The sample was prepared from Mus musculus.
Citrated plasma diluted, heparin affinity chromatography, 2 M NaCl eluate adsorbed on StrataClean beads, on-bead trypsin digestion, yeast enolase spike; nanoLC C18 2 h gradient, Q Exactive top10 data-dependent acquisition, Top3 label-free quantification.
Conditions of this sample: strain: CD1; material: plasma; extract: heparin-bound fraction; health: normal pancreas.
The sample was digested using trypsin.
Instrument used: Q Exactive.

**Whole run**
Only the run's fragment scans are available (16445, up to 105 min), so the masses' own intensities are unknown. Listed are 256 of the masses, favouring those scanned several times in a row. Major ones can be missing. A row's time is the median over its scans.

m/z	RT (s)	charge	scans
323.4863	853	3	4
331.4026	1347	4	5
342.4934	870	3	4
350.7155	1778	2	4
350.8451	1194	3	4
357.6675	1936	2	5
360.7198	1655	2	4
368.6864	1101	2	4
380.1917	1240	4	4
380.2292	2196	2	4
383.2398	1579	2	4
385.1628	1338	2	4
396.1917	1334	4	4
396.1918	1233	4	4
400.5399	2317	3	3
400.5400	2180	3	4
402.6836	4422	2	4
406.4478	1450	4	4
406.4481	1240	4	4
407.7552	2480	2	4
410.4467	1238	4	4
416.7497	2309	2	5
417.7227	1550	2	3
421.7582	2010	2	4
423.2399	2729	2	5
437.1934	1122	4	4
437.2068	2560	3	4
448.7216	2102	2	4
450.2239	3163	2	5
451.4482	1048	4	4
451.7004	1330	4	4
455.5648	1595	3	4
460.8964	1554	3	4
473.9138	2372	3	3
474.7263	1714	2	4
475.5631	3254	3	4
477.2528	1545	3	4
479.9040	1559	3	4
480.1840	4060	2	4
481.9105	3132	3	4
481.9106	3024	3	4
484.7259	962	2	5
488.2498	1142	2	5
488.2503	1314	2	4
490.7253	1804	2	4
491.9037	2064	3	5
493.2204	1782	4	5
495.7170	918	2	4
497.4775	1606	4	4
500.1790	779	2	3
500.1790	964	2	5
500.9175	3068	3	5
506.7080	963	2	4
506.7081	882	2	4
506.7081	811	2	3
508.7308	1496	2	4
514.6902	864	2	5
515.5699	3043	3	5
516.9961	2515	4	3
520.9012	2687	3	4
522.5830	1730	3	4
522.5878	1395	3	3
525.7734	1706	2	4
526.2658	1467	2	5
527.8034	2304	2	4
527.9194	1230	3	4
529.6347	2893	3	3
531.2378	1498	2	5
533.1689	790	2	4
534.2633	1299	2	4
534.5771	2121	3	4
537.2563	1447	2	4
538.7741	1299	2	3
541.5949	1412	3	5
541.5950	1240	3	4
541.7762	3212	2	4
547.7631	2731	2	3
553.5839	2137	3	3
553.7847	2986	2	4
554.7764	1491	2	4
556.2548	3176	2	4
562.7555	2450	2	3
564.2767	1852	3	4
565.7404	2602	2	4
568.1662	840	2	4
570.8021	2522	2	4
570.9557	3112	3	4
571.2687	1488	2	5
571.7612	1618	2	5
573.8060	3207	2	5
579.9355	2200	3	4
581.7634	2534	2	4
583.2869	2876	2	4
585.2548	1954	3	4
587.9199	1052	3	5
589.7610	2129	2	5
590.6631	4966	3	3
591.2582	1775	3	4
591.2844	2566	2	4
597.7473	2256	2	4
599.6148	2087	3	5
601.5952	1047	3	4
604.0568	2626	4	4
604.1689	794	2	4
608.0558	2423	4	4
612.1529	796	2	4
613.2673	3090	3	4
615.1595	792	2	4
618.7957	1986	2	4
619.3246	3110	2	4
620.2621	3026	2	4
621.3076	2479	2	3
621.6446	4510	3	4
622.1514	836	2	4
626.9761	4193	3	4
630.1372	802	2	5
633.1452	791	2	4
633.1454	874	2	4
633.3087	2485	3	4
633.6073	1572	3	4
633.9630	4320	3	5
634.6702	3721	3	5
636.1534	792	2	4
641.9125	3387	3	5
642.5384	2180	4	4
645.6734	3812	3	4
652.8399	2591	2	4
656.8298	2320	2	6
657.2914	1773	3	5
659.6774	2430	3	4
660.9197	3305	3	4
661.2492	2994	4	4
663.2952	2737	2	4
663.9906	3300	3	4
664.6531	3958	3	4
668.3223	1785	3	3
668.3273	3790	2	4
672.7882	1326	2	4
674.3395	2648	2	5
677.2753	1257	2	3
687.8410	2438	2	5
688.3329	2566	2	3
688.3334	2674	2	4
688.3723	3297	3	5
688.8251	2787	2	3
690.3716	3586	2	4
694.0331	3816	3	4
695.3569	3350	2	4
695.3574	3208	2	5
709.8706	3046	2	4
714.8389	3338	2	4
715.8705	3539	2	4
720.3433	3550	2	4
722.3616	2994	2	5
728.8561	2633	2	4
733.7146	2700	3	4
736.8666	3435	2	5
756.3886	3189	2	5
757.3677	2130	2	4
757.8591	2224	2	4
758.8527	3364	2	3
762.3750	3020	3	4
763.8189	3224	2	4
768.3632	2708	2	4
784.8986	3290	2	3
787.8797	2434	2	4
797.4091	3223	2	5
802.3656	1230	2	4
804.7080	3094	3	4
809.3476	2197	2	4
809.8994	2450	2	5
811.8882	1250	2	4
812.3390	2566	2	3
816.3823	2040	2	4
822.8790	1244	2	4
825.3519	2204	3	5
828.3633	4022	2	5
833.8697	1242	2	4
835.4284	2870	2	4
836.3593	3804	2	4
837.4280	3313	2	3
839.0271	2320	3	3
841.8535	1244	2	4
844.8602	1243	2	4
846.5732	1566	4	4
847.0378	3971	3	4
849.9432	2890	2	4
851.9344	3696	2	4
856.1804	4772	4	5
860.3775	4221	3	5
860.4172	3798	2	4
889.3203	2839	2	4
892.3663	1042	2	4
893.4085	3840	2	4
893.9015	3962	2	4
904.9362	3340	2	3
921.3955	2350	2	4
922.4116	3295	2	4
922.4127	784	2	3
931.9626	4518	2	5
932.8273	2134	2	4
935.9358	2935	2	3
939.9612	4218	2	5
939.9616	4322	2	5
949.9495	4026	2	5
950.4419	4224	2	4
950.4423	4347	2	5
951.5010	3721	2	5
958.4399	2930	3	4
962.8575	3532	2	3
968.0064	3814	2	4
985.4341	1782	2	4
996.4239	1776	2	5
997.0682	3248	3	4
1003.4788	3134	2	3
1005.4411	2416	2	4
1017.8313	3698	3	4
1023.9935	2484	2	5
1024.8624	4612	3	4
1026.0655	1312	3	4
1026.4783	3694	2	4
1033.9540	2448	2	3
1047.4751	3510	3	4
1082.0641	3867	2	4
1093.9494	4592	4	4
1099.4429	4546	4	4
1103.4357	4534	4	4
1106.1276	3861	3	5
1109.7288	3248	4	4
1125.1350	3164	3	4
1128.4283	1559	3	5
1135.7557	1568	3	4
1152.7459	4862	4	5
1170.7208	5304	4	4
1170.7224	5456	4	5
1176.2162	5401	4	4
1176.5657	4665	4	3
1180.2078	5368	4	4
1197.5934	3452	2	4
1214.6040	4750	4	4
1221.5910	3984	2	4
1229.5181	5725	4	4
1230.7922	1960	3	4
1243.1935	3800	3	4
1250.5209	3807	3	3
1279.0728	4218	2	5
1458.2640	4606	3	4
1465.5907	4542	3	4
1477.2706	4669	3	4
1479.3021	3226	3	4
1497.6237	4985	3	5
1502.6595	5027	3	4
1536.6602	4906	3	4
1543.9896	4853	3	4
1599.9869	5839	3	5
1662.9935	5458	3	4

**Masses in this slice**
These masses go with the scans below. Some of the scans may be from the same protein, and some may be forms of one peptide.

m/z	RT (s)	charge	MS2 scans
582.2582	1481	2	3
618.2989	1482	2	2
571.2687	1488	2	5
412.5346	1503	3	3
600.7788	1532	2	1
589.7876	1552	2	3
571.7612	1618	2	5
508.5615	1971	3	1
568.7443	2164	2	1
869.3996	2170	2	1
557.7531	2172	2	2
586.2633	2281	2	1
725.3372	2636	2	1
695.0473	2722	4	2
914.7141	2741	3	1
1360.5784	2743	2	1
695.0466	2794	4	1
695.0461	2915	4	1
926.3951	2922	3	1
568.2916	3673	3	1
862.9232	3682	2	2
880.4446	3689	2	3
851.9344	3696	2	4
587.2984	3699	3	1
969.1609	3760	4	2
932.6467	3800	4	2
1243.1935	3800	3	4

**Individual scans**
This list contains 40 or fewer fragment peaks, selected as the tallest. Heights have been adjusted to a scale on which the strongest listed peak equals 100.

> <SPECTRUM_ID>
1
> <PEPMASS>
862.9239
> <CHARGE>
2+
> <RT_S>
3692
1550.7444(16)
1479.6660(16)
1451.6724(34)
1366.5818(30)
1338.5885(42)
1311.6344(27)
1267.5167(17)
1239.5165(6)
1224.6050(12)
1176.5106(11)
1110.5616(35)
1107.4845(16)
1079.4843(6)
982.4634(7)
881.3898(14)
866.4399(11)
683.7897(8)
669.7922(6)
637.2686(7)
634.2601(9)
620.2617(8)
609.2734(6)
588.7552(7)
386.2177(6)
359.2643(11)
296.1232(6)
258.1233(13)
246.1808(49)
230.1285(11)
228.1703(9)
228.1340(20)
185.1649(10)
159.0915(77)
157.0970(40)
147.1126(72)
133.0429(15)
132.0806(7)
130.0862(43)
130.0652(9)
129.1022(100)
Leading candidate: GVAWSNPFPEC[+57.0215]VIVK plus a sodium ion in place of a proton (+21.982 Da), site not determined
Estimated confidence: 90%
Peaks accounted for:
129.1022 → a2+
130.0862 → y1-NH3+
133.0429 → immonium C(cam)
147.1126 → y1+
157.0970 → b2+
159.0915 → immonium W
228.1340 → b3+
228.1703 → y2-H2O+
230.1285 → int. AW-CO
246.1808 → y2+
258.1233 → int. AW
359.2643 → y3+
866.4399 → y7+
1079.4843 → a10+
1107.4845 → b10+
1110.5616 → y9+
1224.6050 → y10+
1239.5165 → a11+
1267.5167 → b11+
1311.6344 → y11+
1338.5885 → a12+
1366.5818 → b12+
1451.6724 → a13+
1479.6660 → b13+
1550.7444 → y13-H2O+

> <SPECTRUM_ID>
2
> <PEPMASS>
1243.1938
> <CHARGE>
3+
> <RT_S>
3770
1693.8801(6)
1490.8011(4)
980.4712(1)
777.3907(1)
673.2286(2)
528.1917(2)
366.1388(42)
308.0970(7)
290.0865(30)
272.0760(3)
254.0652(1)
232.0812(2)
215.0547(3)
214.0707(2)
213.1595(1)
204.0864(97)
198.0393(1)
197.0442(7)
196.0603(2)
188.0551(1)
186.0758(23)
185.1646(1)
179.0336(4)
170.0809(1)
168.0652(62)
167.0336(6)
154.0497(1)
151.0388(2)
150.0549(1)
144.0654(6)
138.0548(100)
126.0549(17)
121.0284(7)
Leading candidate: unidentified

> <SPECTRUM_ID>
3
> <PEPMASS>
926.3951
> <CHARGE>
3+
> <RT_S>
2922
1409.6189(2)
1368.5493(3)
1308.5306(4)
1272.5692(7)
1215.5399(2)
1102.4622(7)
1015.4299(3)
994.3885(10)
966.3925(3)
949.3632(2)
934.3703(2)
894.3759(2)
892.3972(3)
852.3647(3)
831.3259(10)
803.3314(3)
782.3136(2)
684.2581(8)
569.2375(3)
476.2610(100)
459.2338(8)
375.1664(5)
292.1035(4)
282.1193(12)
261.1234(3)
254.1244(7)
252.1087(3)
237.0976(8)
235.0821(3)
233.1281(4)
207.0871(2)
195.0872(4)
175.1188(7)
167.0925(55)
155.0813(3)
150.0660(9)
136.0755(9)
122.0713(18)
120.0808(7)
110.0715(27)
Leading candidate: [+57.0215]-HSGTEDFYPYNHGISYTC[+57.0215]DPGFR
Estimated confidence: 45%
Other contenders: H[+57.0215]SGTEDFYPYNHGISYTC[+57.0215]DPGFR (confidence 40%); something else (confidence 15%)
Peaks accounted for (best match):
110.0715 → immonium H
120.0808 → immonium F
136.0755 → immonium Y
155.0813 → int. PG
167.0925 → a1+
175.1188 → y1+
195.0872 → b1+
233.1281 → int. YP-CO
252.1087 → int. NH
254.1244 → a2+
261.1234 → int. YP
282.1193 → b2+
375.1664 → int. PYN
459.2338 → y4-NH3+
476.2610 → y4+
684.2581 → b6+
803.3314 → a7+
831.3259 → b7+
852.3647 → y7+
892.3972 → y15++
966.3925 → a8+
994.3885 → b8+
1015.4299 → y8+
1102.4622 → y9+
1215.5399 → y10+
1272.5692 → y11+
1368.5493 → b11+
1409.6189 → y12+

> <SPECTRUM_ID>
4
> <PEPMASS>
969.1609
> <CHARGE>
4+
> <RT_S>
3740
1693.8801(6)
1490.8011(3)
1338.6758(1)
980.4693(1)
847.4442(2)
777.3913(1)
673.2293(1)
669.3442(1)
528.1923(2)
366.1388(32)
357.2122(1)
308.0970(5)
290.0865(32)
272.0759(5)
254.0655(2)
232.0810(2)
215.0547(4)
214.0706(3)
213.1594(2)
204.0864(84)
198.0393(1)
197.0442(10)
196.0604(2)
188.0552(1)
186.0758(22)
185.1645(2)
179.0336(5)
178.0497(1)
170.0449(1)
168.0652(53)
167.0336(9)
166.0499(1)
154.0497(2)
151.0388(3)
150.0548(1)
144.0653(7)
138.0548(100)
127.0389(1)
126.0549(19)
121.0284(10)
Leading candidate: LVGSPFIGC[+57.0215]TVVNK with an N-glycan of about 2383 Da, composition not settled
Estimated confidence: 90%
Peaks accounted for:
138.0548 → oxonium HexNAc fragment
144.0653 → oxonium HexNAc fragment
168.0652 → oxonium HexNAc-2H2O
185.1645 → a2+
186.0758 → oxonium HexNAc-H2O
204.0864 → oxonium HexNAc
213.1594 → b2+
290.0865 → oxonium NeuGc-H2O
308.0970 → oxonium NeuGc
357.2122 → b4+
366.1388 → oxonium HexHexNAc
528.1923 → oxonium Hex2HexNAc
777.3913 → y7+
847.4442 → Y1++
1490.8011 → Y0+
1693.8801 → Y1+

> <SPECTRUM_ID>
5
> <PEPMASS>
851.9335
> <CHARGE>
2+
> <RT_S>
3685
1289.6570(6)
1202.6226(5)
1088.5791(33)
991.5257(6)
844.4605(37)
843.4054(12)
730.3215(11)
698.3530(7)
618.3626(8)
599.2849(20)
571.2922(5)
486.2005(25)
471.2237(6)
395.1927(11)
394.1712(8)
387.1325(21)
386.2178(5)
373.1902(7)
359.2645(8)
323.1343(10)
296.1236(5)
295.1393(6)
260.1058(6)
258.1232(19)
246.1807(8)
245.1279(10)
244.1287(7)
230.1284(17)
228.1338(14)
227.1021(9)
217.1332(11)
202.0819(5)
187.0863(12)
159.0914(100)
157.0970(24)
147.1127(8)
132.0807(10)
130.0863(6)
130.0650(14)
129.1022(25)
Compared with scan 1, this peptide measures about 21.98 Da lighter. The peaks in common include scan 1's b2+, b3+, y1+, y2+ and y3+. Shifted by that mass: that scan's y7+ to 844.4605, y9+ to 1088.5791, y10+ to 1202.6226, y11+ to 1289.6570.
Leading candidate: GVAWSNPFPEC[+57.0215]VIVK
Estimated confidence: 99%
Peaks accounted for:
129.1022 → a2+
130.0863 → y1-NH3+
147.1127 → y1+
157.0970 → b2+
159.0914 → immonium W
202.0819 → int. SN
217.1332 → int. PF-CO
227.1021 → int. PE
228.1338 → b3+
230.1284 → int. AW-CO
245.1279 → int. PF
246.1807 → y2+
258.1232 → int. AW
260.1058 → int. C[+57.0215]V
359.2645 → y3+
373.1902 → int. C[+57.0215]VI
387.1325 → int. PEC[+57.0215]
471.2237 → int. PFPE
486.2005 → int. PEC[+57.0215]V
599.2849 → int. PEC[+57.0215]VI
618.3626 → y5+
698.3530 → int. PEC[+57.0215]VIV
730.3215 → int. PFPEC[+57.0215]V
844.4605 → y7+
991.5257 → y8+
1088.5791 → y9+
1202.6226 → y10+
1289.6570 → y11+

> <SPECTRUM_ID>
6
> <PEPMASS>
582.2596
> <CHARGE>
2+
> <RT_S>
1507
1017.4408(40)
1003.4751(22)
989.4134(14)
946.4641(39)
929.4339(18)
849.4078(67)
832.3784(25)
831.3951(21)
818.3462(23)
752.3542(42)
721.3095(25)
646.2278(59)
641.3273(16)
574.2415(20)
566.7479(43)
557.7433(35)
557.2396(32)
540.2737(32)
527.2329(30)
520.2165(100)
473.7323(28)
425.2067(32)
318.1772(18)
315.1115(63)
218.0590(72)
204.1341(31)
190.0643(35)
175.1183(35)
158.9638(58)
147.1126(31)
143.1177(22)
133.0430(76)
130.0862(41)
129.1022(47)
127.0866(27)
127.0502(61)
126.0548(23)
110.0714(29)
Leading candidate: C[+57.0215]GPPPDISNGK with a sodium ion in place of a proton (+21.982 Da); the site is not settled
Estimated confidence: 90%
Peaks accounted for:
129.1022 → y1-H2O+
130.0862 → y1-NH3+
133.0430 → a1+
147.1126 → y1+
190.0643 → a2+
204.1341 → y2+
218.0590 → b2+
315.1115 → b3+
318.1772 → y3+
425.2067 → y8++
473.7323 → y9++
646.2278 → b6+
752.3542 → y7+
831.3951 → y8-H2O+
832.3784 → y8-NH3+
849.4078 → y8+
929.4339 → y9-NH3+
946.4641 → y9+
1003.4751 → y10+

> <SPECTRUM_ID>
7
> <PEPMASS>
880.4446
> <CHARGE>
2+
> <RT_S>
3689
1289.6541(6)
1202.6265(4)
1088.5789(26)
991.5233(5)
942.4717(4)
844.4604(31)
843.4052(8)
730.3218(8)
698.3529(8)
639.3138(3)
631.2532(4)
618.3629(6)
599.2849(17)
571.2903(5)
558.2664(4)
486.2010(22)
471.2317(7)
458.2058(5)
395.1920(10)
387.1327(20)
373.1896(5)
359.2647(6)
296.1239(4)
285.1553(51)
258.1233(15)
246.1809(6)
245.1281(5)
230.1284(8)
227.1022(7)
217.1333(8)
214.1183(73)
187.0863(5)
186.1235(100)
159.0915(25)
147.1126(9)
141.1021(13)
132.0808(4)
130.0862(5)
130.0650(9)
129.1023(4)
Against scan 5, this peptide measures about 57.02 Da heavier. The peaks in common include scan 5's y2+, y3+, y5+, y7+, y8+, y9+, y10+ and y11+. Moved by the same mass: that scan's b2+ to 214.1183, b3+ to 285.1553.
Leading candidate: [+57.0215]-GVAWSNPFPEC[+57.0215]VIVK
Estimated confidence: 75%
Other contenders: something else (confidence 25%)
Peaks accounted for:
129.1023 → y1-H2O+
130.0862 → y1-NH3+
147.1126 → y1+
159.0915 → immonium W
186.1235 → a2+
214.1183 → b2+
217.1333 → int. PF-CO
227.1022 → int. PE
230.1284 → int. AW-CO
245.1281 → int. PF
246.1809 → y2+
258.1233 → int. AW
285.1553 → b3+
359.2647 → y3+
373.1896 → int. C[+57.0215]VI
387.1327 → int. PEC[+57.0215]
471.2317 → b4+
486.2010 → int. PEC[+57.0215]V
558.2664 → b5+
599.2849 → int. PEC[+57.0215]VI
618.3629 → y5+
631.2532 → int. PFPEC[+57.0215]
698.3529 → int. PEC[+57.0215]VIV
730.3218 → int. PFPEC[+57.0215]V
844.4604 → y7+
991.5233 → y8+
1088.5789 → y9+
1202.6265 → y10+
1289.6541 → y11+

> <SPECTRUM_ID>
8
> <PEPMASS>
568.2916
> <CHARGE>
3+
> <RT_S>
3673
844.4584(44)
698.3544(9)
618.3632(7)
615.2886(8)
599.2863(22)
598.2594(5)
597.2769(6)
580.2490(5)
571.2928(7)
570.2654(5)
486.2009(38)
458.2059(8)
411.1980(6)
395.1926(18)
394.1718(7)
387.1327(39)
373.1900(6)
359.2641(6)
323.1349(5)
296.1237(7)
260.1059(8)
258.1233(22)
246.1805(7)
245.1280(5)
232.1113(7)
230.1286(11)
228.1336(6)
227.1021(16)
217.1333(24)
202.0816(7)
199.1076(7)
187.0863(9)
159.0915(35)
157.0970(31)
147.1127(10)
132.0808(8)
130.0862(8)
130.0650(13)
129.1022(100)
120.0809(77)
The same neutral mass as scan 5, in a different charge state and at about the same time. Shared peaks include scan 5's b2+, b3+, y1+, y2+, y3+, y5+ and y7+.
Leading candidate: GVAWSNPFPEC[+57.0215]VIVK
Estimated confidence: 99%
Peaks accounted for:
120.0809 → immonium F
129.1022 → a2+
130.0862 → y1-NH3+
147.1127 → y1+
157.0970 → b2+
159.0915 → immonium W
199.1076 → int. PE-CO
202.0816 → int. SN
217.1333 → int. PF-CO
227.1021 → int. PE
228.1336 → b3+
230.1286 → int. AW-CO
232.1113 → int. C[+57.0215]V-CO
245.1280 → int. PF
246.1805 → y2+
258.1233 → int. AW
260.1059 → int. C[+57.0215]V
359.2641 → y3+
373.1900 → int. C[+57.0215]VI
387.1327 → int. PEC[+57.0215]
486.2009 → int. PEC[+57.0215]V
597.2769 → b6-H2O+
598.2594 → b6-NH3+
599.2863 → int. PEC[+57.0215]VI
615.2886 → b6+
618.3632 → y5+
698.3544 → int. PEC[+57.0215]VIV
844.4584 → y7+

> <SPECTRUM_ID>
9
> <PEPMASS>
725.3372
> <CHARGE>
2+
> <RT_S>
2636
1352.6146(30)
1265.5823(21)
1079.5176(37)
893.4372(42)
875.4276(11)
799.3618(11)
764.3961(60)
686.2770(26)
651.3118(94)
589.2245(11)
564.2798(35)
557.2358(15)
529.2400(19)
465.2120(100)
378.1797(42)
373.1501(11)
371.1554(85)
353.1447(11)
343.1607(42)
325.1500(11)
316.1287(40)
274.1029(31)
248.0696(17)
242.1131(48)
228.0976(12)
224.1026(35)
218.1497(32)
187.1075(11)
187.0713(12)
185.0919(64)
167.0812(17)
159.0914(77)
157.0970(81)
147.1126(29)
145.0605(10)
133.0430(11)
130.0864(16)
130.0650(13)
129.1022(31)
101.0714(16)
Leading candidate: PSGEWEISVSC[+57.0215]AK
Estimated confidence: 99%
Peaks accounted for:
129.1022 → y1-H2O+
130.0864 → y1-NH3+
133.0430 → immonium C(cam)
145.0605 → int. SG
147.1126 → y1+
157.0970 → a2+
159.0914 → immonium W
167.0812 → b2-H2O+
185.0919 → b2+
187.0713 → int. GE
187.1075 → int. SV
218.1497 → y2+
224.1026 → b3-H2O+
242.1131 → b3+
248.0696 → int. SC[+57.0215]
274.1029 → int. SGE
316.1287 → int. EW
343.1607 → a4+
353.1447 → b4-H2O+
371.1554 → b4+
373.1501 → int. GEW
378.1797 → y3+
465.2120 → y4+
529.2400 → a5+
557.2358 → b5+
564.2798 → y5+
651.3118 → y6+
686.2770 → b6+
764.3961 → y7+
799.3618 → b7+
875.4276 → y8-H2O+
893.4372 → y8+
1079.5176 → y9+
1265.5823 → y11+
1352.6146 → y12+

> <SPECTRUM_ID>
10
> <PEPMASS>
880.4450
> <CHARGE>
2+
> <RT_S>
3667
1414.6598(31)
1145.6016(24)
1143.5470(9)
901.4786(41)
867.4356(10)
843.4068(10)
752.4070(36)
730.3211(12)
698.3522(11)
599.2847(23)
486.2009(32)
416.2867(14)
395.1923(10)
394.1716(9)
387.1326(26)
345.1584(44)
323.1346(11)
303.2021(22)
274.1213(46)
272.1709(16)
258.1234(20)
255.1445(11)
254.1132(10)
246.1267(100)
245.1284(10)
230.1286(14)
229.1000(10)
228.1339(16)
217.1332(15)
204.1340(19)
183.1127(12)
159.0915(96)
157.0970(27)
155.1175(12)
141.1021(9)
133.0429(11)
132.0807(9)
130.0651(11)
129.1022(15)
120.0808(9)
Leading candidate: unknown

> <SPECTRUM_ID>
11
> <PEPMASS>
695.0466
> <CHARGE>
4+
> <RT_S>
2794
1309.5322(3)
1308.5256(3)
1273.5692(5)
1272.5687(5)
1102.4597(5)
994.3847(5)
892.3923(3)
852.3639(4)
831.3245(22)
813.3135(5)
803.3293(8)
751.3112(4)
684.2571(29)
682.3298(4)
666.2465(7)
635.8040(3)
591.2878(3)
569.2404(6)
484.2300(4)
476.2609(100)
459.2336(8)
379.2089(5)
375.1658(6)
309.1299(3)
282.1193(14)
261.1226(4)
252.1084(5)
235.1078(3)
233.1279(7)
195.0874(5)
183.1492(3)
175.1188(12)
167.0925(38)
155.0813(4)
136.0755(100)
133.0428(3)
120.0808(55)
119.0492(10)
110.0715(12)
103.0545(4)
Leading candidate: [+57.0215]-HSGTEDFYPYNHGISYTC[+57.0215]DPGFR
Estimated confidence: 45%
Other contenders: H[+57.0215]SGTEDFYPYNHGISYTC[+57.0215]DPGFR (confidence 40%)
Peaks accounted for (best match):
110.0715 → immonium H
120.0808 → immonium F
133.0428 → immonium C(cam)
136.0755 → immonium Y
155.0813 → int. PG
167.0925 → a1+
175.1188 → y1+
195.0874 → b1+
233.1279 → int. YP-CO
252.1084 → int. NH
261.1226 → int. YP
282.1193 → b2+
309.1299 → int. NHG
375.1658 → int. PYN
379.2089 → y3+
459.2336 → y4-NH3+
476.2609 → y4+
591.2878 → y5+
666.2465 → b6-H2O+
682.3298 → int. PYNHGI
684.2571 → b6+
751.3112 → y6+
803.3293 → a7+
813.3135 → b7-H2O+
831.3245 → b7+
852.3639 → y7+
892.3923 → y15++
994.3847 → b8+
1102.4597 → y9+
1272.5687 → y11+
1273.5692 → y11+ isotope

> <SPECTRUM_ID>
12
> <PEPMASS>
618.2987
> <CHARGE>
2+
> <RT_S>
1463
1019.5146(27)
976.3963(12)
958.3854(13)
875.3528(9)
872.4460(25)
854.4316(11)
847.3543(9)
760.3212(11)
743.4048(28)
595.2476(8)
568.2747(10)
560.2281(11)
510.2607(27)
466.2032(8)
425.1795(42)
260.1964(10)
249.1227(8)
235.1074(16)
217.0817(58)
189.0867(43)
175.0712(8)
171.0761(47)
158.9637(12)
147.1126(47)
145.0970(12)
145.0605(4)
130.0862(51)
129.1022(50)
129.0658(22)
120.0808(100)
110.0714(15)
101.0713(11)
Leading candidate: TDFESH[+57.0215]TTLK
Estimated confidence: 70%
Other contenders: something else (confidence 30%)
Peaks accounted for:
110.0714 → immonium H
120.0808 → immonium F
129.1022 → y1-H2O+
130.0862 → y1-NH3+
147.1126 → y1+
189.0867 → a2+
217.0817 → b2+
260.1964 → y2+
510.2607 → y8++
743.4048 → y6+
847.3543 → a7+
854.4316 → y7-H2O+
872.4460 → y7+
875.3528 → b7+
958.3854 → b8-H2O+
976.3963 → b8+
1019.5146 → y8+

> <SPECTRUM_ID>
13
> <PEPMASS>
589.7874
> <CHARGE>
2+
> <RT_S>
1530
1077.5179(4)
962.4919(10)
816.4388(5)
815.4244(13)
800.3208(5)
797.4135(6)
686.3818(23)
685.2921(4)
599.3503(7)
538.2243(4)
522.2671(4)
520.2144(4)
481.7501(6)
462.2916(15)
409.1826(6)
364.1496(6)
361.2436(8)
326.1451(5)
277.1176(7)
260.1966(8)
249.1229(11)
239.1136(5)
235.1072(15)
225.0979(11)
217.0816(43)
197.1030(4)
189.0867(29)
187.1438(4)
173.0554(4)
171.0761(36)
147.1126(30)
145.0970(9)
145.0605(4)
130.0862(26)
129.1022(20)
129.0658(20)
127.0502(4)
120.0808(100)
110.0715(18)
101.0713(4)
Leading candidate: TDFESHTTLK
Estimated confidence: 99%
Peaks accounted for:
110.0715 → immonium H
120.0808 → immonium F
129.1022 → y1-H2O+
130.0862 → y1-NH3+
147.1126 → y1+
189.0867 → a2+
197.1030 → int. SH-CO
217.0816 → b2+
225.0979 → int. SH
239.1136 → int. HT
249.1229 → int. FE-CO
260.1966 → y2+
277.1176 → int. FE
326.1451 → int. SHT
361.2436 → y3+
364.1496 → b3+
462.2916 → y4+
481.7501 → y8++
599.3503 → y5+
686.3818 → y6+
797.4135 → y7-H2O+
800.3208 → b7-H2O+
815.4244 → y7+
962.4919 → y8+
1077.5179 → y9+

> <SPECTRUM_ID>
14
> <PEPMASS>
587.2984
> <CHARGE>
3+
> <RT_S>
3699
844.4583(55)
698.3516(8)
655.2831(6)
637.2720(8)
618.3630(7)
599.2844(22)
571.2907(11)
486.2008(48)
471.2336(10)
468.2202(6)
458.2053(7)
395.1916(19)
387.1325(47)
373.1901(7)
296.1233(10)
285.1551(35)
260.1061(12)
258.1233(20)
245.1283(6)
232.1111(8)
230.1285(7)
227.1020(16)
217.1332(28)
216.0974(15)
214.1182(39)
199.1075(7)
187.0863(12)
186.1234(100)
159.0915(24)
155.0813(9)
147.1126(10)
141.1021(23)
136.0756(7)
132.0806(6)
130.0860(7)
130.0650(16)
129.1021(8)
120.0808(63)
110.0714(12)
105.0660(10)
Leading candidate: [+57.0215]-GVAWSNPFPEC[+57.0215]VIVK
Estimated confidence: 40%
Other contenders: something else (confidence 60%)
Peaks accounted for:
120.0808 → immonium F
129.1021 → y1-H2O+
130.0860 → y1-NH3+
147.1126 → y1+
159.0915 → immonium W
186.1234 → a2+
199.1075 → int. PE-CO
214.1182 → b2+
217.1332 → int. PF-CO
227.1020 → int. PE
230.1285 → int. AW-CO
232.1111 → int. C[+57.0215]V-CO
245.1283 → int. PF
258.1233 → int. AW
260.1061 → int. C[+57.0215]V
285.1551 → b3+
373.1901 → int. C[+57.0215]VI
387.1325 → int. PEC[+57.0215]
471.2336 → b4+
486.2008 → int. PEC[+57.0215]V
599.2844 → int. PEC[+57.0215]VI
618.3630 → y5+
655.2831 → b6-NH3+
698.3516 → int. PEC[+57.0215]VIV
844.4583 → y7+

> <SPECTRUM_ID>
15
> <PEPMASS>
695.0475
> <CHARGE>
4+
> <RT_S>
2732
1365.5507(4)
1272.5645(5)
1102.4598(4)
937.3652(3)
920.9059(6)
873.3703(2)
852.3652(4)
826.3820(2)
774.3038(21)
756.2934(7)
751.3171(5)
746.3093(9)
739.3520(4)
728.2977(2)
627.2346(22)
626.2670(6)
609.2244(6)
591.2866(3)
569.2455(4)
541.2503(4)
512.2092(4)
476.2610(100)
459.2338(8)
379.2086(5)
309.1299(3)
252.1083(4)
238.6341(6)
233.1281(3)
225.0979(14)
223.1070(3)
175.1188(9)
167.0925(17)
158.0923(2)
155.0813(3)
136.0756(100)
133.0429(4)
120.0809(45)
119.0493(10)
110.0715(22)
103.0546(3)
Leading candidate: HSGTEDFYPYNH[+57.0215]GISYTC[+57.0215]DPGFR
Estimated confidence: 70%
Other contenders: something else (confidence 30%)
Peaks accounted for:
110.0715 → immonium H
120.0809 → immonium F
133.0429 → immonium C(cam)
136.0756 → immonium Y
155.0813 → int. PG
158.0923 → y1-NH3+
175.1188 → y1+
225.0979 → b2+
238.6341 → y4++
252.1083 → int. H[+57.0215]G
309.1299 → int. NH[+57.0215]
379.2086 → y3+
459.2338 → y4-NH3+
476.2610 → y4+
512.2092 → b5+
569.2455 → int. PYNH[+57.0215]
591.2866 → y5+
609.2244 → b6-H2O+
626.2670 → int. PYNH[+57.0215]G
627.2346 → b6+
739.3520 → int. PYNH[+57.0215]GI
746.3093 → a7+
751.3171 → y6+
756.2934 → b7-H2O+
774.3038 → b7+
852.3652 → y7+
920.9059 → y15++
937.3652 → b8+
1102.4598 → y9+
1272.5645 → y11+

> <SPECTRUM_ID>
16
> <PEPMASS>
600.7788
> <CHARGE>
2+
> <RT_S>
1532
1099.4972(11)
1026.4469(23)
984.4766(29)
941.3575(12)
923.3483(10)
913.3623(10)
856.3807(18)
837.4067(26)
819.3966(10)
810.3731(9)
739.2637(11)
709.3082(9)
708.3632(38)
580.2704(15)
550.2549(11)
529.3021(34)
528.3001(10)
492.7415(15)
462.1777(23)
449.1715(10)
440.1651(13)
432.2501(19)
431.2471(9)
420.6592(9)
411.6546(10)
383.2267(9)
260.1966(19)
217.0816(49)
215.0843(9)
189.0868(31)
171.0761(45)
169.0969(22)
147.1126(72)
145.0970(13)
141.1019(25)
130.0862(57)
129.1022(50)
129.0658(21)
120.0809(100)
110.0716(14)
Relative to scan 13, this peptide measures about 21.98 Da heavier. Shared peaks include scan 13's b2+, y1+ and y2+. Shifted by that mass, divided by the ion's charge: that scan's y7+ to 837.4067, y8+ to 984.4766, y8++ to 492.7415, y9+ to 1099.4972.
Leading candidate: TDFESHTTLK plus a sodium ion in place of a proton (+21.982 Da), site not determined
Estimated confidence: 90%
Peaks accounted for:
110.0716 → immonium H
120.0809 → immonium F
129.1022 → y1-H2O+
130.0862 → y1-NH3+
147.1126 → y1+
189.0868 → a2+
217.0816 → b2+
260.1966 → y2+
411.6546 → b7-H2O++
420.6592 → b7++
462.1777 → b8-H2O++
492.7415 → y8++
550.2549 → y9++
739.2637 → b6+
819.3966 → y7-H2O+
837.4067 → y7+
913.3623 → a8+
923.3483 → b8-H2O+
941.3575 → b8+
984.4766 → y8+
1099.4972 → y9+

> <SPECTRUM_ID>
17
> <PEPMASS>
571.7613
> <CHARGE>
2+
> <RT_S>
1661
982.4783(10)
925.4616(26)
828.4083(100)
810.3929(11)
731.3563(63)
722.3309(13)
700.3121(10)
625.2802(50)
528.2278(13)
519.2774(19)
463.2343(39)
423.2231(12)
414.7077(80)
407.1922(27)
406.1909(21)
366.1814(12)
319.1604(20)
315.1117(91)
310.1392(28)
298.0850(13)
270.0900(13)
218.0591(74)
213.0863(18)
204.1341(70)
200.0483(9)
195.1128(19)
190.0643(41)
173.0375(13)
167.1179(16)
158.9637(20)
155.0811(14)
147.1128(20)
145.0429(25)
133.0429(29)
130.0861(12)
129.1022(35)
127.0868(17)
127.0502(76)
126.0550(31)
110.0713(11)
Relative to scan 6, this peptide measures about 21.00 Da lighter. Shared peaks include that scan's b2+, b3+, y1+ and y2+. Moved by the same mass, divided by the ion's charge: scan 6's y7+ to 731.3563, y8+ to 828.4083, y8++ to 414.7077, y9+ to 925.4616, y9++ to 463.2343.
Leading candidate: C[+57.0215]GPPPDISN[+0.9840]GK
Estimated confidence: 99%
Peaks accounted for:
127.0868 → int. GP-CO
129.1022 → y1-H2O+
130.0861 → y1-NH3+
133.0429 → a1+
147.1128 → y1+
155.0811 → int. GP
167.1179 → int. PP-CO
190.0643 → a2+
195.1128 → int. PP
200.0483 → b2-H2O+
204.1341 → y2+
213.0863 → int. PD
218.0591 → b2+
310.1392 → int. PPD
315.1117 → b3+
319.1604 → y3+
366.1814 → y7++
406.1909 → y4+
407.1922 → int. PPPD
414.7077 → y8++
423.2231 → int. PPDI
463.2343 → y9++
519.2774 → y5+
528.2278 → int. PDISN[+0.9840]
625.2802 → int. PPDISN[+0.9840]
731.3563 → y7+
810.3929 → y8-H2O+
828.4083 → y8+
925.4616 → y9+
982.4783 → y10+

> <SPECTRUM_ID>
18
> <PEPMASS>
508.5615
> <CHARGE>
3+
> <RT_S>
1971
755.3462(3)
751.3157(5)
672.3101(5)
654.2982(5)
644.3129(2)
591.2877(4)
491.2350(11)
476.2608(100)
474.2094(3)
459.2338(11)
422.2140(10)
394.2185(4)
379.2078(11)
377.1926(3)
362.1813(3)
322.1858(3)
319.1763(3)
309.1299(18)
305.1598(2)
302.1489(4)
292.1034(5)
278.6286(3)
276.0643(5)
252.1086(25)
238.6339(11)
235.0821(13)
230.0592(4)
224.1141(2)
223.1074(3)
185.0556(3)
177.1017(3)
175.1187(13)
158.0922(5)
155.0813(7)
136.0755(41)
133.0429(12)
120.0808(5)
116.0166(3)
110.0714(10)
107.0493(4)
Leading candidate: NHGISYTC[+57.0215]DPGFR
Estimated confidence: 99%
Peaks accounted for:
110.0714 → immonium H
120.0808 → immonium F
133.0429 → immonium C(cam)
136.0755 → immonium Y
155.0813 → int. PG
158.0922 → y1-NH3+
175.1187 → y1+
224.1141 → a2+
235.0821 → b2-NH3+
238.6339 → y4++
252.1086 → b2+
276.0643 → int. C[+57.0215]D
292.1034 → b3-NH3+
302.1489 → int. PGF
305.1598 → y2-NH3+
309.1299 → b3+
322.1858 → y2+
362.1813 → y3-NH3+
379.2078 → y3+
394.2185 → a4+
422.2140 → b4+
459.2338 → y4-NH3+
476.2608 → y4+
491.2350 → b5-H2O+
591.2877 → y5+
644.3129 → a6+
654.2982 → b6-H2O+
672.3101 → b6+
751.3157 → y6+
755.3462 → b7-H2O+

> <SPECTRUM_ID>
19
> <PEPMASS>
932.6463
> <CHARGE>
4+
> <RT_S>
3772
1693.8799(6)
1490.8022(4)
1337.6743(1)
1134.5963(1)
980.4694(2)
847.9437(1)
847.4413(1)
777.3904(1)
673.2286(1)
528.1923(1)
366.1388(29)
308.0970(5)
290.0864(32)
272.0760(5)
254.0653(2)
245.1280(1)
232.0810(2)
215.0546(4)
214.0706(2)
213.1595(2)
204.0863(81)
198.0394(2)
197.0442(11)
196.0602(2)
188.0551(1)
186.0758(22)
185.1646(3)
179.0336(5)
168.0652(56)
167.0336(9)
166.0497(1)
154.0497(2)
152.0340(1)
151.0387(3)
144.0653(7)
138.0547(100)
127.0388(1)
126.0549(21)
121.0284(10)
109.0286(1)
Leading candidate: LVGSPFIGC[+57.0215]TVVN[+2236.7623]K
Estimated confidence: 90%
Peaks accounted for:
138.0547 → oxonium HexNAc fragment
144.0653 → oxonium HexNAc fragment
168.0652 → oxonium HexNAc-2H2O
185.1646 → a2+
186.0758 → oxonium HexNAc-H2O
204.0863 → oxonium HexNAc
213.1595 → b2+
245.1280 → int. PF
290.0864 → oxonium NeuGc-H2O
308.0970 → oxonium NeuGc
366.1388 → oxonium HexHexNAc
528.1923 → oxonium Hex2HexNAc
777.3904 → y7+
847.4413 → Y1++
847.9437 → Y1++ isotope
1134.5963 → y10+
1490.8022 → Y0+
1693.8799 → Y1+

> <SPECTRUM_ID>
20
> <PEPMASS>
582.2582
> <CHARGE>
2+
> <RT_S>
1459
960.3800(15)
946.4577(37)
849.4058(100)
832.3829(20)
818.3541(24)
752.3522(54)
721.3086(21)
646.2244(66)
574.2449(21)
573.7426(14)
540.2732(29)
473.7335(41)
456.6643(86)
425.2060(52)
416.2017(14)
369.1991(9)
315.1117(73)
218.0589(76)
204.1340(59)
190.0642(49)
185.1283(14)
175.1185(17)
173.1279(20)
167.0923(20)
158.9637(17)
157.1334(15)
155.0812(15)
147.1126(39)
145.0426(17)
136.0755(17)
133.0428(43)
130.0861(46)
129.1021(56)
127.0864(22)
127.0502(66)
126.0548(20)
The same precursor as scan 6. Shared peaks include scan 6's b6+, y1+, y2+, y7+, y8+, y8++, y9+ and y9++.
Leading candidate: C[+57.0215]GPPPDISNGK, carrying a sodium ion in place of a proton (+21.982 Da) at an undetermined site
Estimated confidence: 90%
Peaks accounted for:
127.0864 → int. GP-CO
129.1021 → y1-H2O+
130.0861 → y1-NH3+
133.0428 → a1+
147.1126 → y1+
155.0812 → int. GP
190.0642 → a2+
204.1340 → y2+
218.0589 → b2+
315.1117 → b3+
416.2017 → y8-H2O++
425.2060 → y8++
473.7335 → y9++
573.7426 → precursor-NH3++
646.2244 → b6+
752.3522 → y7+
832.3829 → y8-NH3+
849.4058 → y8+
946.4577 → y9+
960.3800 → b9+

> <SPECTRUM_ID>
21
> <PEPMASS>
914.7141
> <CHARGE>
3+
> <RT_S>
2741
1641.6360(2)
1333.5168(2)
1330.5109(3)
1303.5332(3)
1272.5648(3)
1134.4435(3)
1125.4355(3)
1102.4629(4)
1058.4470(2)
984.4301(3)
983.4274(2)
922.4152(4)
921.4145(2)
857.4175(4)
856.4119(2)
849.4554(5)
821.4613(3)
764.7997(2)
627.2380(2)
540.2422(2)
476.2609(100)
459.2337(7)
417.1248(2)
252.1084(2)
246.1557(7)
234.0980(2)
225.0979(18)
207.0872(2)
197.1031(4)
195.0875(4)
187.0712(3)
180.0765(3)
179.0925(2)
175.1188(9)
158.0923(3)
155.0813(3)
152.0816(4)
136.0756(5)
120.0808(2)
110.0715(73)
Leading candidate: no peptide assigned

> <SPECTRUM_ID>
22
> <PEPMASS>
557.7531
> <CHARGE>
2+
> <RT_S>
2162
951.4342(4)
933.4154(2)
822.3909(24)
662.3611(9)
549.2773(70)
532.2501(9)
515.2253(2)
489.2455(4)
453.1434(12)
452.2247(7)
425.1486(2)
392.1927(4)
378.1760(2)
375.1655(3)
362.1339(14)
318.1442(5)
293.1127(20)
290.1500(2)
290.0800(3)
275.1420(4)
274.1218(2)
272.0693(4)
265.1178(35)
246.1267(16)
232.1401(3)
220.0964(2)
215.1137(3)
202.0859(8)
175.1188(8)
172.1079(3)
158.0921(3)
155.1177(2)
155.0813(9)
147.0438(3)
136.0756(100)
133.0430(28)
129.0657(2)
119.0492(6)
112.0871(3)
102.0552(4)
Leading candidate: YEC[+57.0215]LPGYGR
Estimated confidence: 99%
Peaks accounted for:
102.0552 → immonium E
112.0871 → immonium R-NH3
133.0430 → immonium C(cam)
136.0756 → immonium Y
155.0813 → int. PG
158.0921 → y1-NH3+
175.1188 → y1+
215.1137 → y2-NH3+
232.1401 → y2+
246.1267 → int. C[+57.0215]L-CO
265.1178 → a2+
272.0693 → int. EC[+57.0215]-H2O
274.1218 → int. C[+57.0215]L
275.1420 → y5++
290.0800 → int. EC[+57.0215]
293.1127 → b2+
318.1442 → int. PGY
375.1655 → int. PGYG
378.1760 → y3-NH3+
425.1486 → a3+
452.2247 → y4+
453.1434 → b3+
532.2501 → y5-NH3+
549.2773 → y5+
662.3611 → y6+
822.3909 → y7+
933.4154 → y8-H2O+
951.4342 → y8+

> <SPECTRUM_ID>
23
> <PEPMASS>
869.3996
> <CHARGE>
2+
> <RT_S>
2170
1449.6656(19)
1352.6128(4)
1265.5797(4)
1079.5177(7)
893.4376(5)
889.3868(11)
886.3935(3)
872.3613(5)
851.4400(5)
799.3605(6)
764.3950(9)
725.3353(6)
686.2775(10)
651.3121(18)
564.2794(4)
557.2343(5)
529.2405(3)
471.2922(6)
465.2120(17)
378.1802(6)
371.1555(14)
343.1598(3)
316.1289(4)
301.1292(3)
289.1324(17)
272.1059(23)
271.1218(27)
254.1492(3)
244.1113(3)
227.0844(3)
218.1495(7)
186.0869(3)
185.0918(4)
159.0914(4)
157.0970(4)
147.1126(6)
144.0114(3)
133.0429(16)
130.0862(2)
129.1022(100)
Compared with scan 9, the neutral mass is about 288.12 Da heavier. Shared peaks include scan 9's y4+, y5+, y6+, y7+, y8+, y9+, y11+ and y12+.
Leading candidate: C[+57.0215]KPSGEWEISVSC[+57.0215]AK
Estimated confidence: 99%
Peaks accounted for:
129.1022 → y1-H2O+
130.0862 → y1-NH3+
133.0429 → a1+
147.1126 → y1+
157.0970 → int. PS-CO
159.0914 → immonium W
185.0918 → int. PS
218.1495 → y2+
271.1218 → b2-H2O+
272.1059 → b2-NH3+
289.1324 → b2+
316.1289 → int. EW
371.1555 → int. PSGE
378.1802 → y3+
465.2120 → y4+
557.2343 → int. PSGEW
564.2794 → y5+
651.3121 → y6+
686.2775 → int. PSGEWE
725.3353 → y13++
764.3950 → y7+
893.4376 → y8+
1079.5177 → y9+
1265.5797 → y11+
1352.6128 → y12+
1449.6656 → y13+

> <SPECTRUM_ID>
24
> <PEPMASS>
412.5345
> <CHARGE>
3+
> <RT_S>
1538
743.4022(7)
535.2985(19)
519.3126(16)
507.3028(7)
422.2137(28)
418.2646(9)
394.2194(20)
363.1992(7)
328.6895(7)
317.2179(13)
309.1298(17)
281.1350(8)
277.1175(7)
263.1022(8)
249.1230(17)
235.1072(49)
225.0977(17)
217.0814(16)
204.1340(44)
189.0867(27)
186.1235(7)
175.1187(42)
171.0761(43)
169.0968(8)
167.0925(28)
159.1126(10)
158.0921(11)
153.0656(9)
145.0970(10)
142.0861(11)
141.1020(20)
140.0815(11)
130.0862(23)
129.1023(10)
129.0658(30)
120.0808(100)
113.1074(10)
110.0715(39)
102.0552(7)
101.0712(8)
Leading candidate: unidentified

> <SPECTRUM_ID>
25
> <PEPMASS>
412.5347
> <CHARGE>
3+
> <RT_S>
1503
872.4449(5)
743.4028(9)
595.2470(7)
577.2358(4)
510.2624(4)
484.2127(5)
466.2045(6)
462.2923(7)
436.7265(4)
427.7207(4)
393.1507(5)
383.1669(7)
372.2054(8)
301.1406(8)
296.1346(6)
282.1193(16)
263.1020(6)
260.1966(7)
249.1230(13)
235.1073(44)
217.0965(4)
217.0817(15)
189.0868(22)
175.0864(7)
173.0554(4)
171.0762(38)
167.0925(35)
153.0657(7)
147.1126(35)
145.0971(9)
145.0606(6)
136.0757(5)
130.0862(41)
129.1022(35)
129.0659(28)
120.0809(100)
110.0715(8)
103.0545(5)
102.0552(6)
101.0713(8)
Relative to scan 13, this peptide measures about 57.02 Da heavier. Recurring here: that scan's b2+, y1+, y2+ and y4+. Moved by the same mass, divided by the ion's charge: scan 13's y6+ to 743.4028, y7+ to 872.4449, y8++ to 510.2624.
Leading candidate: TDFESH[+57.0215]TTLK
Estimated confidence: 75%
Other contenders: something else (confidence 25%)
Peaks accounted for:
102.0552 → immonium E
110.0715 → immonium H
120.0809 → immonium F
129.1022 → y1-H2O+
130.0862 → y1-NH3+
147.1126 → y1+
189.0868 → a2+
217.0817 → b2+
235.1073 → int. DF-CO
260.1966 → y2+
263.1020 → int. DF
282.1193 → int. SH[+57.0215]
296.1346 → int. H[+57.0215]T
372.2054 → y6++
383.1669 → int. SH[+57.0215]T
427.7207 → y7-H2O++
436.7265 → y7++
462.2923 → y4+
484.2127 → int. SH[+57.0215]TT
510.2624 → y8++
743.4028 → y6+
872.4449 → y7+

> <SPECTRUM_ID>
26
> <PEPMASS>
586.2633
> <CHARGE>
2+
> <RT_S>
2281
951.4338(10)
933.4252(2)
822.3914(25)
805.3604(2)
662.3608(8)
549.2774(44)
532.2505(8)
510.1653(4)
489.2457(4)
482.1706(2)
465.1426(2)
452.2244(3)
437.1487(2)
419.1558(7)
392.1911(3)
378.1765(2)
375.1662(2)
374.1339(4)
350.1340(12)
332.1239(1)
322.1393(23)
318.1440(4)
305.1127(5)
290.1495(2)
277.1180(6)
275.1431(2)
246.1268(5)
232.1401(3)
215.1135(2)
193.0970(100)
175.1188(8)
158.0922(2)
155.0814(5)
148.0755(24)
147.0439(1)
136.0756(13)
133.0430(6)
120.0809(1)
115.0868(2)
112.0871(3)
Compared with scan 22, the neutral mass is about 57.02 Da heavier. The peaks in common include that scan's y1+, y2+, y4+, y5+, y5++, y6+, y7+ and y8+. Moved by the same mass: scan 22's b2+ to 350.1340, b3+ to 510.1653.
Leading candidate: [+57.0215]-YEC[+57.0215]LPGYGR
Estimated confidence: 85%
Other contenders: something else (confidence 15%)
Peaks accounted for:
112.0871 → immonium R-NH3
133.0430 → immonium C(cam)
136.0756 → immonium Y
155.0814 → int. PG
158.0922 → y1-NH3+
175.1188 → y1+
193.0970 → a1+
215.1135 → y2-NH3+
232.1401 → y2+
275.1431 → y5++
318.1440 → int. PGY
322.1393 → a2+
332.1239 → b2-H2O+
350.1340 → b2+
375.1662 → int. PGYG
378.1765 → y3-NH3+
452.2244 → y4+
482.1706 → a3+
510.1653 → b3+
532.2505 → y5-NH3+
549.2774 → y5+
662.3608 → y6+
805.3604 → y7-NH3+
822.3914 → y7+
933.4252 → y8-H2O+
951.4338 → y8+

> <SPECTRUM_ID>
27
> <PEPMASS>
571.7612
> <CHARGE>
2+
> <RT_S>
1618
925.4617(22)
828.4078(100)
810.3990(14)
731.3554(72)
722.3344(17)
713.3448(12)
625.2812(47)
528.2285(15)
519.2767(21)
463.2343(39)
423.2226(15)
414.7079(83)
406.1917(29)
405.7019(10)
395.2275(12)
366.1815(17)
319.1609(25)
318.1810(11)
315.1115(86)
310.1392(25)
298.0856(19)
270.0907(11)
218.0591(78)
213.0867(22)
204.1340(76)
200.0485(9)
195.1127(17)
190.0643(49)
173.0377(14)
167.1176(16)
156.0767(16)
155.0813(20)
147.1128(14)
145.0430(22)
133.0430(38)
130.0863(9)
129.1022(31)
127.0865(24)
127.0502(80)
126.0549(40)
The same precursor as scan 17. Recurring here: that scan's y4+, y5+, y7+, y7++, y8+, y8++, y9+ and y9++.
Leading candidate: C[+57.0215]GPPPDISN[+0.9840]GK
Estimated confidence: 99%
Peaks accounted for:
127.0865 → int. GP-CO
129.1022 → y1-H2O+
130.0863 → y1-NH3+
133.0430 → a1+
147.1128 → y1+
155.0813 → int. GP
167.1176 → int. PP-CO
190.0643 → a2+
195.1127 → int. PP
200.0485 → b2-H2O+
204.1340 → y2+
213.0867 → int. PD
218.0591 → b2+
310.1392 → int. PPD
315.1115 → b3+
319.1609 → y3+
366.1815 → y7++
405.7019 → y8-H2O++
406.1917 → y4+
414.7079 → y8++
423.2226 → int. PPDI
463.2343 → y9++
519.2767 → y5+
528.2285 → int. PDISN[+0.9840]
625.2812 → int. PPDISN[+0.9840]
713.3448 → y7-H2O+
731.3554 → y7+
810.3990 → y8-H2O+
828.4078 → y8+
925.4617 → y9+

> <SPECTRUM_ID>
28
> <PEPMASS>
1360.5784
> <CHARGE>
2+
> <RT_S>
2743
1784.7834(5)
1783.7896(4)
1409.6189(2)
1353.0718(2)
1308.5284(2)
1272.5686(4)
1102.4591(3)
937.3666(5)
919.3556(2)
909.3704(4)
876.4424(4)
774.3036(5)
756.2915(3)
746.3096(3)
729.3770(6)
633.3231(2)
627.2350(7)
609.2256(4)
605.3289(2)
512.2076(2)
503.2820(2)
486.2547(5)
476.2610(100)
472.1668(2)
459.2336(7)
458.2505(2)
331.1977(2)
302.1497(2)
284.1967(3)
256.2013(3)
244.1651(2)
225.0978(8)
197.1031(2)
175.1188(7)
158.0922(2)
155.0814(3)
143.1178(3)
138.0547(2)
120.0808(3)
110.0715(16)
Leading candidate: HSGTEDFYPYNHGISYTC[+57.0215]DPGFR
Estimated confidence: 90%
Peaks accounted for:
110.0715 → immonium H
120.0808 → immonium F
155.0814 → int. PG
158.0922 → y1-NH3+
175.1188 → y1+
197.1031 → a2+
225.0978 → b2+
302.1497 → int. PGF
458.2505 → y4-H2O+
459.2336 → y4-NH3+
476.2610 → y4+
512.2076 → b5+
609.2256 → b6-H2O+
627.2350 → b6+
746.3096 → a7+
756.2915 → b7-H2O+
774.3036 → b7+
909.3704 → a8+
919.3556 → b8-H2O+
937.3666 → b8+
1102.4591 → y9+
1272.5686 → y11+
1409.6189 → y12+
1783.7896 → y15+
1784.7834 → y15+ isotope

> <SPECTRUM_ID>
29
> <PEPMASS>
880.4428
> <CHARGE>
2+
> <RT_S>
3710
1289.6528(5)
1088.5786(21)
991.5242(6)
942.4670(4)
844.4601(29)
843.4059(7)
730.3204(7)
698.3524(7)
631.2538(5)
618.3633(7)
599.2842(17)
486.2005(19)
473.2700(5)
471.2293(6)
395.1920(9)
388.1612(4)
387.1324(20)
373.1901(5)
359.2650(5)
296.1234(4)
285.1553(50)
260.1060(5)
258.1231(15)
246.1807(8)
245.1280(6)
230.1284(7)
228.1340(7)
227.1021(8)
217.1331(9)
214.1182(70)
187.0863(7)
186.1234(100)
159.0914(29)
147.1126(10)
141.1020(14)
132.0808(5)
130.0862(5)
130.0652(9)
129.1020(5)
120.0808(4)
Relative to scan 8, the neutral mass is about 57.02 Da heavier. Shared peaks include that scan's y1+, y2+, y3+, y5+ and y7+. Moved by the same mass: scan 8's b2+ to 214.1182, b3+ to 285.1553.
Leading candidate: [+57.0215]-GVAWSNPFPEC[+57.0215]VIVK
Estimated confidence: 75%
Other contenders: something else (confidence 25%)
Peaks accounted for:
120.0808 → immonium F
129.1020 → y1-H2O+
130.0862 → y1-NH3+
147.1126 → y1+
159.0914 → immonium W
186.1234 → a2+
214.1182 → b2+
217.1331 → int. PF-CO
227.1021 → int. PE
230.1284 → int. AW-CO
245.1280 → int. PF
246.1807 → y2+
258.1231 → int. AW
260.1060 → int. C[+57.0215]V
285.1553 → b3+
359.2650 → y3+
373.1901 → int. C[+57.0215]VI
387.1324 → int. PEC[+57.0215]
388.1612 → int. WSN
471.2293 → b4+
486.2005 → int. PEC[+57.0215]V
599.2842 → int. PEC[+57.0215]VI
618.3633 → y5+
631.2538 → int. PFPEC[+57.0215]
698.3524 → int. PEC[+57.0215]VIV
730.3204 → int. PFPEC[+57.0215]V
844.4601 → y7+
991.5242 → y8+
1088.5786 → y9+
1289.6528 → y11+

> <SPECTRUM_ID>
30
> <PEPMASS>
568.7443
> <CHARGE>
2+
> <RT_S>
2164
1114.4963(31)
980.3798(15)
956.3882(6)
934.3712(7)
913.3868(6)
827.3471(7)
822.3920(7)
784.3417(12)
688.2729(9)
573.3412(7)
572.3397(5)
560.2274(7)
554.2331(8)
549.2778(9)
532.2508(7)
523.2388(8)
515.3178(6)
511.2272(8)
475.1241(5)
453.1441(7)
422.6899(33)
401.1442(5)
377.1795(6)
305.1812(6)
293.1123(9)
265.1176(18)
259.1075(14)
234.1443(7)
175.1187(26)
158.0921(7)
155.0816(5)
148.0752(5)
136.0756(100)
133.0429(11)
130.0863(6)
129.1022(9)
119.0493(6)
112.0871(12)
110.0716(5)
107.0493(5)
Against scan 22, the neutral mass is about 21.98 Da heavier. Recurring here: scan 22's y1+, y5+ and y7+. Moved by the same mass: scan 22's b3+ to 475.1241.
Leading candidate: YEC[+57.0215]LPGYGR and a sodium ion in place of a proton (+21.982 Da), position not fixed by the fragments
Estimated confidence: 90%
Peaks accounted for:
112.0871 → immonium R-NH3
133.0429 → immonium C(cam)
136.0756 → immonium Y
158.0921 → y1-NH3+
175.1187 → y1+
475.1241 → b3+
532.2508 → y5-NH3+
549.2778 → y5+
560.2274 → precursor-NH3++
822.3920 → y7+
956.3882 → y8-NH3+

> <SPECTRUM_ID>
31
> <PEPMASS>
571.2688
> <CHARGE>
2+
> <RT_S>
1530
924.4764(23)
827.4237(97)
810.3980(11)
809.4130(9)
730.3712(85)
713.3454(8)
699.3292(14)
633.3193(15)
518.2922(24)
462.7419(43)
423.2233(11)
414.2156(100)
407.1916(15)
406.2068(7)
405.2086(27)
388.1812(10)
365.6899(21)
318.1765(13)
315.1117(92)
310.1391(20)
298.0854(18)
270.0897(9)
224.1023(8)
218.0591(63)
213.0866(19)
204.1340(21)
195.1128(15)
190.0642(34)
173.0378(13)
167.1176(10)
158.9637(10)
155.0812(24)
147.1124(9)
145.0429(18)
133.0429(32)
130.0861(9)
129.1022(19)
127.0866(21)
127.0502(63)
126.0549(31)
Relative to scan 27, the neutral mass is about 0.98 Da lighter. Recurring here: scan 27's b2+, b3+, y1+ and y2+. Shifted by that mass, divided by the ion's charge: that scan's y3+ to 318.1765, y4+ to 405.2086, y5+ to 518.2922, y7+ to 730.3712, y7++ to 365.6899.
Leading candidate: C[+57.0215]GPPPDISNGK
Estimated confidence: 99%
Peaks accounted for:
127.0866 → int. GP-CO
129.1022 → y1-H2O+
130.0861 → y1-NH3+
133.0429 → a1+
147.1124 → y1+
155.0812 → int. GP
167.1176 → int. PP-CO
190.0642 → a2+
195.1128 → int. PP
204.1340 → y2+
213.0866 → int. PD
218.0591 → b2+
310.1391 → int. PPD
315.1117 → b3+
318.1765 → y3+
365.6899 → y7++
388.1812 → y4-NH3+
405.2086 → y4+
407.1916 → int. PPPD
414.2156 → y8++
423.2233 → int. PPDI
462.7419 → y9++
518.2922 → y5+
633.3193 → y6+
713.3454 → y7-NH3+
730.3712 → y7+
809.4130 → y8-H2O+
810.3980 → y8-NH3+
827.4237 → y8+
924.4764 → y9+

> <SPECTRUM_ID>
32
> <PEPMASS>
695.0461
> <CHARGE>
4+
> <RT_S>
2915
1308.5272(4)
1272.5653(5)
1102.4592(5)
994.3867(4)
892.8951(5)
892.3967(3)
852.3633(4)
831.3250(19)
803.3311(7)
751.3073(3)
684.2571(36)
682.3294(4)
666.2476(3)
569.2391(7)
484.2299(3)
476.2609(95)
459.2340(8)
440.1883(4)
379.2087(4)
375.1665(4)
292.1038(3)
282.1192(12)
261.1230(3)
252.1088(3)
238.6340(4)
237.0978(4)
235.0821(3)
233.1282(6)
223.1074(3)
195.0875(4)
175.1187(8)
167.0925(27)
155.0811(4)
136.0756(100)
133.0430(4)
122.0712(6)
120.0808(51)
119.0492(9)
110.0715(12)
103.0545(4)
Relative to scan 28, the neutral mass is about 57.01 Da heavier. Recurring here: scan 28's y1+, y4+, y9+ and y11+. Shifted by that mass: scan 28's b2+ to 282.1192, b6+ to 684.2571, b7+ to 831.3250, b8+ to 994.3867.
Leading candidate: [+57.0215]-HSGTEDFYPYNHGISYTC[+57.0215]DPGFR
Estimated confidence: 65%
Other contenders: H[+57.0215]SGTEDFYPYNHGISYTC[+57.0215]DPGFR (confidence 25%)
Peaks accounted for (best match):
110.0715 → immonium H
120.0808 → immonium F
133.0430 → immonium C(cam)
136.0756 → immonium Y
155.0811 → int. PG
167.0925 → a1+
175.1187 → y1+
195.0875 → b1+
233.1282 → int. YP-CO
238.6340 → y4++
252.1088 → int. NH
261.1230 → int. YP
282.1192 → b2+
375.1665 → int. PYN
379.2087 → y3+
440.1883 → b4+
459.2340 → y4-NH3+
476.2609 → y4+
666.2476 → b6-H2O+
682.3294 → int. PYNHGI
684.2571 → b6+
803.3311 → a7+
831.3250 → b7+
852.3633 → y7+
892.3967 → y15++
892.8951 → y15++ isotope
994.3867 → b8+
1102.4592 → y9+
1272.5653 → y11+

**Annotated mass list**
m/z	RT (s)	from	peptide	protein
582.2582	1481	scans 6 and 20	C[+57.0215]GPPPDISNGK and a sodium ion in place of a proton (+21.982 Da), position not fixed by the fragments	C4bpa
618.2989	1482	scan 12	TDFESH[+57.0215]TTLK (uncertain)	C4bpa, if the peptide is right
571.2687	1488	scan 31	C[+57.0215]GPPPDISNGK	C4bpa
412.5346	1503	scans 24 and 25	TDFESH[+57.0215]TTLK (uncertain)	C4bpa, if the peptide is right
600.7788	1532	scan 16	TDFESHTTLK and a sodium ion in place of a proton (+21.982 Da), position not fixed by the fragments	C4bpa
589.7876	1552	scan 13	TDFESHTTLK	C4bpa
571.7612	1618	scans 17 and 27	C[+57.0215]GPPPDISN[+0.9840]GK	C4bpa
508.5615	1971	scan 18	NHGISYTC[+57.0215]DPGFR	C4bpa
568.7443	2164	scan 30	YEC[+57.0215]LPGYGR with a sodium ion in place of a proton (+21.982 Da) (unlocalised)	C4bpa
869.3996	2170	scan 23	C[+57.0215]KPSGEWEISVSC[+57.0215]AK	C4bpa
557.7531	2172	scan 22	YEC[+57.0215]LPGYGR	C4bpa
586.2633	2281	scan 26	[+57.0215]-YEC[+57.0215]LPGYGR	C4bpa
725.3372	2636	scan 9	PSGEWEISVSC[+57.0215]AK	C4bpa
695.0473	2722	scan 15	HSGTEDFYPYNH[+57.0215]GISYTC[+57.0215]DPGFR (uncertain)	C4bpa, if the peptide is right
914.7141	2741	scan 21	unknown	-
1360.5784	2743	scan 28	HSGTEDFYPYNHGISYTC[+57.0215]DPGFR	C4bpa
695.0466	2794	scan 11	[+57.0215]-HSGTEDFYPYNHGISYTC[+57.0215]DPGFR (site uncertain)	C4bpa
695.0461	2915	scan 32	[+57.0215]-HSGTEDFYPYNHGISYTC[+57.0215]DPGFR (site uncertain)	C4bpa
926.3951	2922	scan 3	[+57.0215]-HSGTEDFYPYNHGISYTC[+57.0215]DPGFR (site uncertain)	C4bpa
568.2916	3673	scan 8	GVAWSNPFPEC[+57.0215]VIVK	C4bpa
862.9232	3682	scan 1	GVAWSNPFPEC[+57.0215]VIVK plus a sodium ion in place of a proton (+21.982 Da), site not determined	C4bpa
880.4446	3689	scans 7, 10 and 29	[+57.0215]-GVAWSNPFPEC[+57.0215]VIVK (uncertain)	C4bpa, if the peptide is right
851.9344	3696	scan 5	GVAWSNPFPEC[+57.0215]VIVK	C4bpa
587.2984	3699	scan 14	[+57.0215]-GVAWSNPFPEC[+57.0215]VIVK (only a guess)	C4bpa, if the peptide is right
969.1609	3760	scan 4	LVGSPFIGC[+57.0215]TVVNK with an N-glycan of about 2383 Da, composition not settled	C4bpa
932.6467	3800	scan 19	LVGSPFIGC[+57.0215]TVVN[+2236.7623]K	C4bpa
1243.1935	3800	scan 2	unknown	-

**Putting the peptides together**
- Scans 1, 3, 4, 5, 6, 8, 9, 11, 13, 16, 17, 18, 19, 20, 22, 23, 26, 27, 28, 30, 31 and 32: 9 peptides of C4b-binding protein (C4bpa, P08607). These scans cover residues 76-94, 103-117 and 166-228 of its 469 residues. Scans 7, 12, 14, 15, 25 and 29 may belong here too.